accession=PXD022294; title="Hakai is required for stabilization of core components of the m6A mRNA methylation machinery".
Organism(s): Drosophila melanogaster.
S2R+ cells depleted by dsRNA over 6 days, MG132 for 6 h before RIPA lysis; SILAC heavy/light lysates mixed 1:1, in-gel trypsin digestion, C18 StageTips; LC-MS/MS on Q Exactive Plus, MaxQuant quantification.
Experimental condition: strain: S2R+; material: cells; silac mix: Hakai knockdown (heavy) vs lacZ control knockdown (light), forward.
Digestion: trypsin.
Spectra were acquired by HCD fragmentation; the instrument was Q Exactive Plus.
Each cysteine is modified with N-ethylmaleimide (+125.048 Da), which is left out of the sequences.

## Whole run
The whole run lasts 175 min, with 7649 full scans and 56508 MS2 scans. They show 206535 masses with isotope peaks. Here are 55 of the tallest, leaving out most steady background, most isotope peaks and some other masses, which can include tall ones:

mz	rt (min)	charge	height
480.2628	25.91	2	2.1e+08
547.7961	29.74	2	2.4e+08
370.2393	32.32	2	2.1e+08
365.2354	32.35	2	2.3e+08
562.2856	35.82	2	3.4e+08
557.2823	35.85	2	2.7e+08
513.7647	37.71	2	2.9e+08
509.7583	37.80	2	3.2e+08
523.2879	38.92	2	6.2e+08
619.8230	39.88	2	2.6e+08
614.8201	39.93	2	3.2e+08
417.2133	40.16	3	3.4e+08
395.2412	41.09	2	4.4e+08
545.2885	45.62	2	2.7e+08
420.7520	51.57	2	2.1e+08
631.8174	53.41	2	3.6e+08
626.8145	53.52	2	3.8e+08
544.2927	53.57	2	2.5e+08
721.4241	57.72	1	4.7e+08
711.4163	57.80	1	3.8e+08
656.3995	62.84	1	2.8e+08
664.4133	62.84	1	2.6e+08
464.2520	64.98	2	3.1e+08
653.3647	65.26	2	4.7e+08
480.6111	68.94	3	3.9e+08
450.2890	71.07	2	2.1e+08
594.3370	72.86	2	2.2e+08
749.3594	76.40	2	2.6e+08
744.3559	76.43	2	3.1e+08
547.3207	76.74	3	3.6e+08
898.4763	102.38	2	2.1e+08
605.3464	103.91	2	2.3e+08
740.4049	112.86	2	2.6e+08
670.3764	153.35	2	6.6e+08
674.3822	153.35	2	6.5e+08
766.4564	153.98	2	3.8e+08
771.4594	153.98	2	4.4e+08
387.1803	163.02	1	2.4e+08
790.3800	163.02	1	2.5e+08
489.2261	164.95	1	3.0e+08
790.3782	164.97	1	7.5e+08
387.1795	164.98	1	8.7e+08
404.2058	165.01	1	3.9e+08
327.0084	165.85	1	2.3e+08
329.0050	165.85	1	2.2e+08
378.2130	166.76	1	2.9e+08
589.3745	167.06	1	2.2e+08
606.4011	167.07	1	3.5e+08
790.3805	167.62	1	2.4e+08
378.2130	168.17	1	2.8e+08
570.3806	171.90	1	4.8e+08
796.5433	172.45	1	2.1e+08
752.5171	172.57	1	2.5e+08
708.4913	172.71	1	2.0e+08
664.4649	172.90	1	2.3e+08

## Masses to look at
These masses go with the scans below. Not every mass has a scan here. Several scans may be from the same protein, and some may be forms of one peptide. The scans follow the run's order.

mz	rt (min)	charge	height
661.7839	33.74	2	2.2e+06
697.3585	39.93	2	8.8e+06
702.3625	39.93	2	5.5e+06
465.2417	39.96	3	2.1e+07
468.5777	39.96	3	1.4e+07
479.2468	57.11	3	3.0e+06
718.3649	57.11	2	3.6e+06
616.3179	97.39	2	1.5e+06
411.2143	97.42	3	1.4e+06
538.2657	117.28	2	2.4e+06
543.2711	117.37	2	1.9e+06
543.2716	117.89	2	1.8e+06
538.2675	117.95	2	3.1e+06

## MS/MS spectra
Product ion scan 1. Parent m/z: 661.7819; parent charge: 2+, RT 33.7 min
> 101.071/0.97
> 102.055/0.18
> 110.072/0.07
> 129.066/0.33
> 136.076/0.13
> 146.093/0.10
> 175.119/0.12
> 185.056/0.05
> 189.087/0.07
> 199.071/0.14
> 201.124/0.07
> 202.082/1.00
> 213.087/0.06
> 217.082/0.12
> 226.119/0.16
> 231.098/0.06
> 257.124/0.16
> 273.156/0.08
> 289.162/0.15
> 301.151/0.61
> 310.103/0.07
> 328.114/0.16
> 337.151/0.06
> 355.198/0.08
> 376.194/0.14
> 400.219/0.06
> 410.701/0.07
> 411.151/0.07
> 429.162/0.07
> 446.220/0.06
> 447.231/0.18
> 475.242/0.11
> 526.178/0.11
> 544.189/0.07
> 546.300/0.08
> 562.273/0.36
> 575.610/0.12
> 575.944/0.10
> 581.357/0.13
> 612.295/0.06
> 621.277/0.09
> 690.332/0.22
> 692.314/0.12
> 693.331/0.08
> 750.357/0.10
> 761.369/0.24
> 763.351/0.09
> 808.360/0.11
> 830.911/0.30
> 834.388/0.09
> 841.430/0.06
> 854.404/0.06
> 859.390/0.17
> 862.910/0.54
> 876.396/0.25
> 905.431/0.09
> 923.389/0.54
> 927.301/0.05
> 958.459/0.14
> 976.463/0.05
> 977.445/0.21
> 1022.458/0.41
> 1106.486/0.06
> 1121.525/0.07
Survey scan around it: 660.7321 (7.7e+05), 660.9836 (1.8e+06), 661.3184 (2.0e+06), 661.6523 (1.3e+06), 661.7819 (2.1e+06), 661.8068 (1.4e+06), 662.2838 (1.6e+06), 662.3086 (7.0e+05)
Matched peaks: [(175.119, "y1"), (289.162, "y2"), (475.242, "y3"), (562.273, "y4"), (690.332, "y5"), (761.369, "y6"), (876.396, "y7"), (977.445, "y8"), (1106.486, "y9"), (217.082, "b2"), (199.071, "b2-H2O"), (328.114, "b3-H2O"), (429.162, "b4-H2O"), (544.189, "b5-H2O"), (102.055, "a1"), (189.087, "a2"), (101.071, "imm(Q)")]
Peptide call: ESETDAQSWNR [highly likely, 90%]
Protein: Rab proteins geranylgeranyltransferase component A (Rep, Q9V8W3)
Likely co-fragmented peptide: SNVVDDM[+15.9949]VASNR (2+), giving b2 202.082, b3 301.151, y3 376.194, b4 400.219, y4 447.231, y5 546.300, y6 693.331, y7 808.360, y8 923.389, y9 1022.458, y10 1121.525

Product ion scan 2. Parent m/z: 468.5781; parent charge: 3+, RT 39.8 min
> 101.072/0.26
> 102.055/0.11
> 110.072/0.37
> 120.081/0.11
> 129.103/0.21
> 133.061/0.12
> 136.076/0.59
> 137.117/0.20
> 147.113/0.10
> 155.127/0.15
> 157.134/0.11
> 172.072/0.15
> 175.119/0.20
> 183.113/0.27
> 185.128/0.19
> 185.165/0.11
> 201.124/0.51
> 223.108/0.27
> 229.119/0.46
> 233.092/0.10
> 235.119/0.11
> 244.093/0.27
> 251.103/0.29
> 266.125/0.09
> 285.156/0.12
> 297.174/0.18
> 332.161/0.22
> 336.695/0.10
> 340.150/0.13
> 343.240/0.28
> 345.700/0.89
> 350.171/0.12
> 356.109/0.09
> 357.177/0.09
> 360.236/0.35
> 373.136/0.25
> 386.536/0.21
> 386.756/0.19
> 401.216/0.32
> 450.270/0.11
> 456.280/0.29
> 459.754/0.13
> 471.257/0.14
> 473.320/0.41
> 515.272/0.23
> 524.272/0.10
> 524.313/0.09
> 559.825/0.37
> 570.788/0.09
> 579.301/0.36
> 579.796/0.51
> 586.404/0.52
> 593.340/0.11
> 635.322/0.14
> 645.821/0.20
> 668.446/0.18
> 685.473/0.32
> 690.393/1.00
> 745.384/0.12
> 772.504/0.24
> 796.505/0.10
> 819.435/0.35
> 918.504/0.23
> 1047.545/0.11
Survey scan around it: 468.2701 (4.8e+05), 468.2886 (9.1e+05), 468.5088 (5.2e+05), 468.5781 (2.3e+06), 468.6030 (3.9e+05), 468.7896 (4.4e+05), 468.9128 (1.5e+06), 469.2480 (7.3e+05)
Matched peaks: [(185.128, "y1"), (456.280, "y4"), (593.340, "y5"), (297.174, "y5^2"), (690.393, "y6"), (345.700, "y6^2"), (819.435, "y7"), (918.504, "y8"), (459.754, "y8^2"), (1047.545, "y9"), (524.272, "y9^2"), (645.821, "y11^2"), (229.119, "b2"), (357.177, "b3"), (336.695, "y6-H2O^2"), (401.216, "y7-H2O^2"), (515.272, "y9-H2O^2"), (579.301, "y10-H2O^2"), (579.796, "y10-NH3^2"), (340.150, "b3-NH3"), (201.124, "a2"), (235.119, "internal PH"), (244.093, "internal DQ"), (373.136, "internal DQE"), (101.072, "imm(Q)"), (102.055, "imm(E)"), (110.072, "imm(H)")]
Peptide call: LDQEVEPHSALR[+10.0083] [almost certain, 99%]
Protein: Rab proteins geranylgeranyltransferase component A (Rep, Q9V8W3)

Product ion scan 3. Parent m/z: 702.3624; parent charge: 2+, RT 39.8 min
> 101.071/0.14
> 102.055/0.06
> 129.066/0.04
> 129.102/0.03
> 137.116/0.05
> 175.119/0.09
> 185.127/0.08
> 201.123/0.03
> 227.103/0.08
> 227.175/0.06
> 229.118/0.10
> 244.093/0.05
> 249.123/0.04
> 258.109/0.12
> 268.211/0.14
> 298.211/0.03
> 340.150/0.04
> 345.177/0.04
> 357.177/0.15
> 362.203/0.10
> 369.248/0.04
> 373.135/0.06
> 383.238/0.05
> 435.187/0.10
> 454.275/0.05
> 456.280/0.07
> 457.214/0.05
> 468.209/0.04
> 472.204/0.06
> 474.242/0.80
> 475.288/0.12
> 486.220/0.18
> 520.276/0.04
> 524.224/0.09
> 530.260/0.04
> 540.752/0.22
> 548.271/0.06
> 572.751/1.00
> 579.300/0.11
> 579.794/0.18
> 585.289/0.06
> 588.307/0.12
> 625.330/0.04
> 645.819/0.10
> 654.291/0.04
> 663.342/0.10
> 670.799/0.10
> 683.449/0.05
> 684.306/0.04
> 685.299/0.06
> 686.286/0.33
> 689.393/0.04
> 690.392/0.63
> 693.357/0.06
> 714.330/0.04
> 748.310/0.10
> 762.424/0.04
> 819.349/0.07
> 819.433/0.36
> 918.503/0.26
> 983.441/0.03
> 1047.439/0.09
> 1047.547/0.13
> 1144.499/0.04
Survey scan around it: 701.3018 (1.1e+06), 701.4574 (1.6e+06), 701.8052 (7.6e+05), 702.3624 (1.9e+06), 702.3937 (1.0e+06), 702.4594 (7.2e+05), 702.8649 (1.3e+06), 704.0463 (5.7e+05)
Same neutral mass as scan 2, in a different charge state and at about the same time. Recurring here: scan 2's b3, y1, y4, y6, y7, y8, y9 and y11^2.
Matched peaks: [(185.127, "y1"), (298.211, "y2"), (369.248, "y3"), (456.280, "y4"), (690.392, "y6"), (819.433, "y7"), (918.503, "y8"), (1047.547, "y9"), (588.307, "y10^2"), (645.819, "y11^2"), (229.118, "b2"), (357.177, "b3"), (486.220, "b4"), (585.289, "b5"), (714.330, "b6"), (579.300, "y10-H2O^2"), (579.794, "y10-NH3^2"), (340.150, "b3-NH3"), (468.209, "b4-H2O"), (201.123, "a2"), (693.357, "p-H2O^2"), (373.135, "internal DQE"), (472.204, "internal DQEV"), (101.071, "imm(Q)"), (102.055, "imm(E)")]
Peptide call: LDQEVEPHSALR[+10.0083] [almost certain, 99%]
Protein: Rab proteins geranylgeranyltransferase component A (Rep, Q9V8W3)

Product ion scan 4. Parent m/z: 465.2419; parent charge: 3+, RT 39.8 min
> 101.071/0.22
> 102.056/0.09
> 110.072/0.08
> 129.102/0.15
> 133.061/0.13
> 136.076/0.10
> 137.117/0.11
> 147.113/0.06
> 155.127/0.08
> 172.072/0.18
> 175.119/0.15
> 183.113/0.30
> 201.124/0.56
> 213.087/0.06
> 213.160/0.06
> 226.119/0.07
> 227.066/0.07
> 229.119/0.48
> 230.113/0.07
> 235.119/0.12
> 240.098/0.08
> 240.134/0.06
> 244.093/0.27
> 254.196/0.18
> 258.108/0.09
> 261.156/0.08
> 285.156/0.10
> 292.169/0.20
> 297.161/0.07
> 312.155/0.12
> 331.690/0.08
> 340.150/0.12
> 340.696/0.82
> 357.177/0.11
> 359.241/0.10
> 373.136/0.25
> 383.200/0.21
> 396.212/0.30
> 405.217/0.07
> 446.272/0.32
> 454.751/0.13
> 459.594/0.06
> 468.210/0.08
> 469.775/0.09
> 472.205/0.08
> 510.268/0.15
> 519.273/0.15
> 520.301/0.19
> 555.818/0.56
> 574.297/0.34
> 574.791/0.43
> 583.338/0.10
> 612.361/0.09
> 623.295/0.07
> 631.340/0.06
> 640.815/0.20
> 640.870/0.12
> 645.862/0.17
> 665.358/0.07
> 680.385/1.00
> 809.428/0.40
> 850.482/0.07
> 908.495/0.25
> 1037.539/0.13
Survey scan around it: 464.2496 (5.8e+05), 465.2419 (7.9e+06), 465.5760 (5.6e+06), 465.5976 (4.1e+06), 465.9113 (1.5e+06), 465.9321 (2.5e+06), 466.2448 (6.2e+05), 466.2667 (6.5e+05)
Relative to scan 3, the neutral mass is about 10.01 Da lighter. The peaks in common include that scan's b2 and b3. Shifted by that mass: scan 3's y1 to 175.119, y3 to 359.241, y4 to 446.272, y6 to 680.385, y7 to 809.428.
Matched peaks: [(175.119, "y1"), (359.241, "y3"), (446.272, "y4"), (292.169, "y5^2"), (680.385, "y6"), (340.696, "y6^2"), (809.428, "y7"), (405.217, "y7^2"), (908.495, "y8"), (454.751, "y8^2"), (1037.539, "y9"), (519.273, "y9^2"), (640.815, "y11^2"), (229.119, "b2"), (357.177, "b3"), (331.690, "y6-H2O^2"), (396.212, "y7-H2O^2"), (510.268, "y9-H2O^2"), (574.297, "y10-H2O^2"), (574.791, "y10-NH3^2"), (340.150, "b3-NH3"), (468.210, "b4-H2O"), (201.124, "a2"), (230.113, "internal QE-CO"), (235.119, "internal PH"), (240.098, "internal QE-H2O"), (244.093, "internal DQ"), (258.108, "internal QE"), (373.136, "internal DQE"), (472.205, "internal DQEV"), (101.071, "imm(Q)"), (102.056, "imm(E)"), (110.072, "imm(H)")]
Peptide call: LDQEVEPHSALR [almost certain, 99%]
Protein: Rab proteins geranylgeranyltransferase component A (Rep, Q9V8W3)

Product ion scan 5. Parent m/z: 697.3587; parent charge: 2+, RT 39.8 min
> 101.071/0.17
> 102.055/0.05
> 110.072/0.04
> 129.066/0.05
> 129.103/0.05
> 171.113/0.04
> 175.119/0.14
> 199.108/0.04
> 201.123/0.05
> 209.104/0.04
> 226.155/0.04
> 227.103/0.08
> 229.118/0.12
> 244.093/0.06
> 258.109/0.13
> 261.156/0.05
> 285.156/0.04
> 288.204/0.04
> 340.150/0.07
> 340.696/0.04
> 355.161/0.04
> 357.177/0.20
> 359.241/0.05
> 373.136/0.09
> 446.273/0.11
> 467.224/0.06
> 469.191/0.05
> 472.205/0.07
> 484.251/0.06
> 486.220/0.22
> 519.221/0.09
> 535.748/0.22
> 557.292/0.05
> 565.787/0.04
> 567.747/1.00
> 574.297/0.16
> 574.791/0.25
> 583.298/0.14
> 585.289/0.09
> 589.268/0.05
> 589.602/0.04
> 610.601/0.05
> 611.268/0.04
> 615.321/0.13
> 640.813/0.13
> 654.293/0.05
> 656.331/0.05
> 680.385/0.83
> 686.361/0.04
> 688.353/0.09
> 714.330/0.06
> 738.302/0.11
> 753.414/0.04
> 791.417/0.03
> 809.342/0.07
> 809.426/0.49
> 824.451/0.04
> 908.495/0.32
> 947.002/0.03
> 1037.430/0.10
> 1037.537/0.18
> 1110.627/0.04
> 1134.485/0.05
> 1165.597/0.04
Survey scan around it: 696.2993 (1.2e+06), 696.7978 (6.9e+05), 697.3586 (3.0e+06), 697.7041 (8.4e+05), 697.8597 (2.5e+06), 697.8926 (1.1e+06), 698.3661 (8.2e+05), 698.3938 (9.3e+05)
The same neutral mass as scan 4, at another charge and at about the same time. Recurring here: scan 4's y3, y4, y6, y6^2, y7, y8, y9 and y11^2.
Matched peaks: [(175.119, "y1"), (288.204, "y2"), (359.241, "y3"), (446.273, "y4"), (680.385, "y6"), (340.696, "y6^2"), (809.426, "y7"), (908.495, "y8"), (1037.537, "y9"), (1165.597, "y10"), (583.298, "y10^2"), (640.813, "y11^2"), (229.118, "b2"), (357.177, "b3"), (486.220, "b4"), (585.289, "b5"), (714.330, "b6"), (791.417, "y7-H2O"), (574.297, "y10-H2O^2"), (574.791, "y10-NH3^2"), (340.150, "b3-NH3"), (469.191, "b4-NH3"), (201.123, "a2"), (557.292, "a5"), (688.353, "p-H2O^2"), (199.108, "internal EP-CO"), (227.103, "internal EP"), (244.093, "internal DQ"), (373.136, "internal DQE"), (472.205, "internal DQEV"), (101.071, "imm(Q)"), (102.055, "imm(E)"), (110.072, "imm(H)")]
Peptide call: LDQEVEPHSALR [almost certain, 99%]
Protein: Rab proteins geranylgeranyltransferase component A (Rep, Q9V8W3)
Likely co-fragmented peptide: AGEPPMAGGGM[+15.9949]GMGR (2+), giving b2 129.066, b3 258.109, b4 355.161, b7 654.293, y8 738.302, y9 809.342, y11 1037.430, y12 1134.485

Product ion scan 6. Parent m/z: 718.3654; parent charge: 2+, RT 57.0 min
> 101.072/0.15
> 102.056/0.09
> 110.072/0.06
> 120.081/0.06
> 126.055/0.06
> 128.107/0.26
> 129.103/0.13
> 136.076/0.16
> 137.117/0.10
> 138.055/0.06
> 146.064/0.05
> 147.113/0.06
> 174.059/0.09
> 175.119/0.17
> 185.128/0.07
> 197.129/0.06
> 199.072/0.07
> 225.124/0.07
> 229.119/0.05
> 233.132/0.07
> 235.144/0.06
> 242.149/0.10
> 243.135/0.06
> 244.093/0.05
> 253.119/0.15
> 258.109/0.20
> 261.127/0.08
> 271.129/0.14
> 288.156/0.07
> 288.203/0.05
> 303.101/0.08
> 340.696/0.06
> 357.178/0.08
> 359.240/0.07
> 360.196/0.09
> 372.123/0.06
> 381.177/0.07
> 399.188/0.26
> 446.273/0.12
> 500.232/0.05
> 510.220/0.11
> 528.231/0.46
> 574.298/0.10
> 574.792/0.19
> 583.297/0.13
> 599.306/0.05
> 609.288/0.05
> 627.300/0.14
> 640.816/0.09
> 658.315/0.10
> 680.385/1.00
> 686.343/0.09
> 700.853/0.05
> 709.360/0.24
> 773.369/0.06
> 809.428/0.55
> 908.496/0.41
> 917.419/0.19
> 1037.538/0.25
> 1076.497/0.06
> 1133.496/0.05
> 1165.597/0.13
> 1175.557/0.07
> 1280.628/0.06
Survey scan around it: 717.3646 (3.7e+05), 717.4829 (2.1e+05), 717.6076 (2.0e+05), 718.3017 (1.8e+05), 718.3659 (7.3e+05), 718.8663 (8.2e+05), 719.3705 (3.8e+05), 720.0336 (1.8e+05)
Compared with scan 4, the neutral mass is about 42.01 Da heavier. Shared peaks include scan 4's y3, y4, y6, y6^2, y7, y8, y9 and y11^2. Shifted by that mass: scan 4's b2 to 271.129, b3 to 399.188.
Matched peaks: [(175.119, "y1"), (288.203, "y2"), (359.240, "y3"), (446.273, "y4"), (680.385, "y6"), (340.696, "y6^2"), (809.428, "y7"), (908.496, "y8"), (1037.538, "y9"), (1165.597, "y10"), (583.297, "y10^2"), (1280.628, "y11"), (640.816, "y11^2"), (271.129, "b2"), (399.188, "b3"), (528.231, "b4"), (627.300, "b5"), (574.298, "y10-H2O^2"), (574.792, "y10-NH3^2"), (253.119, "b2-H2O"), (381.177, "b3-H2O"), (510.220, "b4-H2O"), (609.288, "b5-H2O"), (128.107, "a1"), (243.135, "a2"), (500.232, "a4"), (599.306, "a5"), (709.360, "p-H2O^2"), (185.128, "internal AL"), (229.119, "internal EV"), (244.093, "internal DQ"), (258.109, "internal QE"), (357.178, "internal QEV"), (101.072, "imm(Q)"), (102.056, "imm(E)"), (110.072, "imm(H)")]
Peptide call: [+42.0106]-LDQEVEPHSALR [highly likely, 85%]
Protein: Rab proteins geranylgeranyltransferase component A (Rep, Q9V8W3)

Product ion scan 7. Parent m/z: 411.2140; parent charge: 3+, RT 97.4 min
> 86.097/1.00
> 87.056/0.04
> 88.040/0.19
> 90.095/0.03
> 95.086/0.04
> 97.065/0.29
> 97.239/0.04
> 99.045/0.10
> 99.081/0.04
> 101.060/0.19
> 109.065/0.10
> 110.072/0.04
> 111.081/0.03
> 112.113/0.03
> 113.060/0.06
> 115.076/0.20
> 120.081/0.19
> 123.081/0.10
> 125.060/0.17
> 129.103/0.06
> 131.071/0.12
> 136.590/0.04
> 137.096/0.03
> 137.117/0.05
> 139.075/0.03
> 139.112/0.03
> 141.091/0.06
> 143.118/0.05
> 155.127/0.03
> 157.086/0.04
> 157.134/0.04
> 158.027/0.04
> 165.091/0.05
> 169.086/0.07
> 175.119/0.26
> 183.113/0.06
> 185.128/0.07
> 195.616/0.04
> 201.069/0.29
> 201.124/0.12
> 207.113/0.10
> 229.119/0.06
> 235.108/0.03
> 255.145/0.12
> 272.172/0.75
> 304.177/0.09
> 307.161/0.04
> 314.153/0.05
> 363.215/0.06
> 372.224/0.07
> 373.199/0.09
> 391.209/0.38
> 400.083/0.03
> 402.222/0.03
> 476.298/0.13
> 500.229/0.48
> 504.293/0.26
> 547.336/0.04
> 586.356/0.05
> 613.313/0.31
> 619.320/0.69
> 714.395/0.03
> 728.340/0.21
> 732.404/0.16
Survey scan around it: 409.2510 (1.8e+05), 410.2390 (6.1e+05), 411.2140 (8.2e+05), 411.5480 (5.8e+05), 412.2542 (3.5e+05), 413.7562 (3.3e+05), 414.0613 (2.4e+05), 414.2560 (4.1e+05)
Matched peaks: [(175.119, "y1"), (272.172, "y2"), (136.590, "y2^2"), (500.229, "y3"), (613.313, "y4"), (307.161, "y4^2"), (728.340, "y5"), (304.177, "b2"), (391.209, "b3"), (504.293, "b4"), (619.320, "b5"), (732.404, "b6"), (255.145, "y2-NH3"), (373.199, "b3-H2O"), (714.395, "b6-H2O"), (363.215, "a3"), (476.298, "a4"), (183.113, "internal SL-H2O"), (201.124, "internal SL"), (207.113, "internal FS-CO"), (229.119, "internal LD"), (235.108, "internal FS"), (86.097, "imm(L/I)"), (88.040, "imm(D)"), (120.081, "imm(F)")]
Peptide call: RFSLDLCPR [almost certain, 99%]
Protein: Rab proteins geranylgeranyltransferase component A (Rep, Q9V8W3)

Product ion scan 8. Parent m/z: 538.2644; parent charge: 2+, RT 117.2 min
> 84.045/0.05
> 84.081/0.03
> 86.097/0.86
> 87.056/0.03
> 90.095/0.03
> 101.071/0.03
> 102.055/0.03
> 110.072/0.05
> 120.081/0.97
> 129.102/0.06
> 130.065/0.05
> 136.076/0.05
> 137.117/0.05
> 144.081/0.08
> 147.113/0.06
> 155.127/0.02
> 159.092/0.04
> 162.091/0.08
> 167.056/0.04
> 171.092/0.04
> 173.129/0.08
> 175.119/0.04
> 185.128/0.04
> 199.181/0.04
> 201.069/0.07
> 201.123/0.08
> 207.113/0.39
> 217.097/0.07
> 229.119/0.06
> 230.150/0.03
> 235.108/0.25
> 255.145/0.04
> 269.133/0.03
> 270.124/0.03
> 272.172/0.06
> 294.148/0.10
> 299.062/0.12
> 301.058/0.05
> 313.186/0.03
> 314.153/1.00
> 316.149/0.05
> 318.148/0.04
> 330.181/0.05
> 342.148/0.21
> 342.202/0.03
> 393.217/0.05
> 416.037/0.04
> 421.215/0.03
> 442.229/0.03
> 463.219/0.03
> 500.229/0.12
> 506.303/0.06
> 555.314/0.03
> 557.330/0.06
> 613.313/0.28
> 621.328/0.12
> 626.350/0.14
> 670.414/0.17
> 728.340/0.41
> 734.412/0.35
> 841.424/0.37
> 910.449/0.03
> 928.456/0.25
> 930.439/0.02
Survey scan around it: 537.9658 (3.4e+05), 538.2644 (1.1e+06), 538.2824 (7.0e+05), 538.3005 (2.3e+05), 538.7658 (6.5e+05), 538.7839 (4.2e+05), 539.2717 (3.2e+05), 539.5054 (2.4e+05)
Compared with scan 7, the neutral mass is about 156.11 Da lighter. Shared peaks include that scan's y1, y2, y3, y4 and y5. Moved by the same mass: that scan's b3 to 235.108 (b2 here), b5 to 463.219 (b4 here).
Matched peaks: [(175.119, "y1"), (272.172, "y2"), (500.229, "y3"), (613.313, "y4"), (728.340, "y5"), (841.424, "y6"), (421.215, "y6^2"), (928.456, "y7"), (235.108, "b2"), (463.219, "b4"), (255.145, "y2-NH3"), (910.449, "y7-H2O"), (217.097, "b2-H2O"), (330.181, "b3-H2O"), (207.113, "a2"), (173.129, "internal SL-CO"), (201.123, "internal SL"), (229.119, "internal LD"), (316.149, "internal SLD"), (342.202, "internal LDL"), (86.097, "imm(L/I)"), (120.081, "imm(F)")]
Peptide call: FSLDLCPR [highly likely, 90%]
Protein: Rab proteins geranylgeranyltransferase component A (Rep, Q9V8W3)
Likely co-fragmented peptide: CIIDLVM[+15.9949]K (2+), giving y1 147.113, y2 294.148, b2 342.148, y3 393.217, y4 506.303, y5 621.328, y6 734.412

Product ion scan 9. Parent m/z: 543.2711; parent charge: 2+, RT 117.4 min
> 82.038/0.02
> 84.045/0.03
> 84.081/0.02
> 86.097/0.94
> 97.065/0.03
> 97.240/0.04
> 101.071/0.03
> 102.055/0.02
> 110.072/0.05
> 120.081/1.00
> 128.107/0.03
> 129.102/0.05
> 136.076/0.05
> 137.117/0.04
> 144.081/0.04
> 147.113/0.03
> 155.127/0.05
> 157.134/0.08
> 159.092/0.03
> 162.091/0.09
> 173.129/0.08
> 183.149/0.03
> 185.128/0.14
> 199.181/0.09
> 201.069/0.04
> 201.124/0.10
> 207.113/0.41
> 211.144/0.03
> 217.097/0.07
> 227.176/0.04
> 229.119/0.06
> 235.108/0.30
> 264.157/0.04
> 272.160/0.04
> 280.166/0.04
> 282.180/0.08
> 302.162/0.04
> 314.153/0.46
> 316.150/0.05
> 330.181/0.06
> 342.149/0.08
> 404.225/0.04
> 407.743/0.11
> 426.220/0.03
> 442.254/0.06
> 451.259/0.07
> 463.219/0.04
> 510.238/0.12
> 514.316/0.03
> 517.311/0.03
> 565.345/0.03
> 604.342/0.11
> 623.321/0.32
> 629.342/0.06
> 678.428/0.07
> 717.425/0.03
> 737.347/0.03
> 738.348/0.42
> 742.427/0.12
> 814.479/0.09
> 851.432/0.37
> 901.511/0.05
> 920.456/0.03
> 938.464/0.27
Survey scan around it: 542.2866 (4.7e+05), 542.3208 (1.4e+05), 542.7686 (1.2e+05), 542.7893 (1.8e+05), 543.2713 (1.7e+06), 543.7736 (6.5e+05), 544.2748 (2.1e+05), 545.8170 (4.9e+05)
Relative to scan 8, the neutral mass is about 10.01 Da heavier. Shared peaks include that scan's b2 and b4. Shifted by that mass: scan 8's y1 to 185.128, y2 to 282.180, y3 to 510.238, y4 to 623.321, y5 to 738.348.
Matched peaks: [(185.128, "y1"), (282.180, "y2"), (510.238, "y3"), (623.321, "y4"), (738.348, "y5"), (851.432, "y6"), (426.220, "y6^2"), (938.464, "y7"), (235.108, "b2"), (463.219, "b4"), (920.456, "y7-H2O"), (217.097, "b2-H2O"), (330.181, "b3-H2O"), (207.113, "a2"), (173.129, "internal SL-CO"), (201.124, "internal SL"), (229.119, "internal LD"), (314.153, "internal LC-CO"), (316.150, "internal SLD"), (342.149, "internal LC"), (86.097, "imm(L/I)"), (120.081, "imm(F)")]
Peptide call: FSLDLCPR[+10.0083] [almost certain, 99%]
Protein: Rab proteins geranylgeranyltransferase component A (Rep, Q9V8W3)

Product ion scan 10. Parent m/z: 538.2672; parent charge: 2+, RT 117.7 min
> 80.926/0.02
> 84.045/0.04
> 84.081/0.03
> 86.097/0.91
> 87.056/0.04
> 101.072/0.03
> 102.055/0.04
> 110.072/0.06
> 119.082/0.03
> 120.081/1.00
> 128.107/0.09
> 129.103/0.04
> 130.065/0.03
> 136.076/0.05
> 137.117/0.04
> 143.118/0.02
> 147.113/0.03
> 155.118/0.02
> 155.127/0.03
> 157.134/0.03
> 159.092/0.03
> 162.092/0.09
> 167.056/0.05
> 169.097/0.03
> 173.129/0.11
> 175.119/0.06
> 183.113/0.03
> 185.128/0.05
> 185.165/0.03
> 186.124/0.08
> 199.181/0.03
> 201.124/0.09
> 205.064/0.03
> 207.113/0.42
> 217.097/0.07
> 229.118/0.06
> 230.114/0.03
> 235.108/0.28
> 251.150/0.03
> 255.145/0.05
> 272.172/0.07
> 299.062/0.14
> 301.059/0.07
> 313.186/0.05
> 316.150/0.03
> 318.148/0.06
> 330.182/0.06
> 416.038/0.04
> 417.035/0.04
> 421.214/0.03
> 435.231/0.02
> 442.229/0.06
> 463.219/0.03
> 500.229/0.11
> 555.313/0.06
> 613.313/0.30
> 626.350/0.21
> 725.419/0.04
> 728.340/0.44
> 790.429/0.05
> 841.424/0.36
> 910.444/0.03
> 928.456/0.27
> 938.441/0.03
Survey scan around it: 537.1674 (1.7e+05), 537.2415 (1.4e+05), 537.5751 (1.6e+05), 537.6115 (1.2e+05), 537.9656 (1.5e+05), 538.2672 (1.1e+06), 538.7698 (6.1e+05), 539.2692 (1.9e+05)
The same precursor as scan 8. Recurring here: scan 8's y1, y2, y3, y4, y5, y6, y6^2 and y7.
Matched peaks: [(175.119, "y1"), (272.172, "y2"), (500.229, "y3"), (613.313, "y4"), (728.340, "y5"), (841.424, "y6"), (421.214, "y6^2"), (928.456, "y7"), (235.108, "b2"), (463.219, "b4"), (255.145, "y2-NH3"), (910.444, "y7-H2O"), (217.097, "b2-H2O"), (330.182, "b3-H2O"), (207.113, "a2"), (173.129, "internal SL-CO"), (183.113, "internal SL-H2O"), (201.124, "internal SL"), (229.118, "internal LD"), (316.150, "internal SLD"), (86.097, "imm(L/I)"), (120.081, "imm(F)")]
Peptide call: FSLDLCPR [almost certain, 99%]
Protein: Rab proteins geranylgeranyltransferase component A (Rep, Q9V8W3)

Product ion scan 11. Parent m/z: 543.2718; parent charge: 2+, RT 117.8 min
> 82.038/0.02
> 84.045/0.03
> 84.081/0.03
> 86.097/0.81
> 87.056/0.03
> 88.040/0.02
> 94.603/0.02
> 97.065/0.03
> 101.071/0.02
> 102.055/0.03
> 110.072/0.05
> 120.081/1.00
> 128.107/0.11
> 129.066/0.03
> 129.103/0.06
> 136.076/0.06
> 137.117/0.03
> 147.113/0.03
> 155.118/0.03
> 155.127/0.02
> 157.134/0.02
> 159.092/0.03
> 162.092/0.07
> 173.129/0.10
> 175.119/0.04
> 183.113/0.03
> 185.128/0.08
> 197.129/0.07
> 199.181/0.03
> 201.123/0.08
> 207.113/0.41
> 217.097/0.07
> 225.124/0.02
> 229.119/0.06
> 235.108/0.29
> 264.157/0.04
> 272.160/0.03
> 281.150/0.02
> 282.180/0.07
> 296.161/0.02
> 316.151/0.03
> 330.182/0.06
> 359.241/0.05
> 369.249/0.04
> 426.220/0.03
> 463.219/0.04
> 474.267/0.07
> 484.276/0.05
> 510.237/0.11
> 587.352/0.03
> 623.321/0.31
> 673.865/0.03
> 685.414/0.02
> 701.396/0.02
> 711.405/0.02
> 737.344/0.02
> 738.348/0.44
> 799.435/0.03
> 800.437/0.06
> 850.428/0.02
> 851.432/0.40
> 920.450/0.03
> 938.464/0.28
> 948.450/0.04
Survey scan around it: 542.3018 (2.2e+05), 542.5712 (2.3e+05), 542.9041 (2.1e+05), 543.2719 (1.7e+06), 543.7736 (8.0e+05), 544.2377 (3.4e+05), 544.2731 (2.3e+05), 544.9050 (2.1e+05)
Same precursor as scan 9 and at about the same time. Shared peaks include scan 9's y1, y2, y3, y4, y5, y6, y6^2 and y7.
Matched peaks: [(185.128, "y1"), (282.180, "y2"), (510.237, "y3"), (623.321, "y4"), (738.348, "y5"), (851.432, "y6"), (426.220, "y6^2"), (938.464, "y7"), (235.108, "b2"), (463.219, "b4"), (920.450, "y7-H2O"), (217.097, "b2-H2O"), (330.182, "b3-H2O"), (207.113, "a2"), (173.129, "internal SL-CO"), (183.113, "internal SL-H2O"), (201.123, "internal SL"), (229.119, "internal LD"), (316.151, "internal SLD"), (86.097, "imm(L/I)"), (88.040, "imm(D)"), (120.081, "imm(F)")]
Peptide call: FSLDLCPR[+10.0083] [almost certain, 99%]
Protein: Rab proteins geranylgeranyltransferase component A (Rep, Q9V8W3)

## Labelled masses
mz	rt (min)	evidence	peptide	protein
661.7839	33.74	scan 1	ESETDAQSWNR	Rep
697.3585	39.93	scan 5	LDQEVEPHSALR	Rep
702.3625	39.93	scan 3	LDQEVEPHSALR[+10.0083]	Rep
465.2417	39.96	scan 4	LDQEVEPHSALR	Rep
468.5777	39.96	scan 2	LDQEVEPHSALR[+10.0083]	Rep
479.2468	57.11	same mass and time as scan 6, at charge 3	[+42.0106]-LDQEVEPHSALR	Rep
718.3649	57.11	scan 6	[+42.0106]-LDQEVEPHSALR	Rep
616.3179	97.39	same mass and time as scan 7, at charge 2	RFSLDLCPR	Rep
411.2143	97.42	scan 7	RFSLDLCPR	Rep
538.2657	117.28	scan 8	FSLDLCPR	Rep
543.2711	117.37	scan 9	FSLDLCPR[+10.0083]	Rep
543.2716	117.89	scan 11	FSLDLCPR[+10.0083]	Rep
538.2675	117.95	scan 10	FSLDLCPR	Rep

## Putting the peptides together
- Scans 1, 2, 3, 4, 5, 6, 7, 8, 9, 10 and 11: 4 peptides of Rab proteins geranylgeranyltransferase component A (Rep, Q9V8W3). These scans cover residues 59-70, 82-92 and 101-109 of its 511 residues.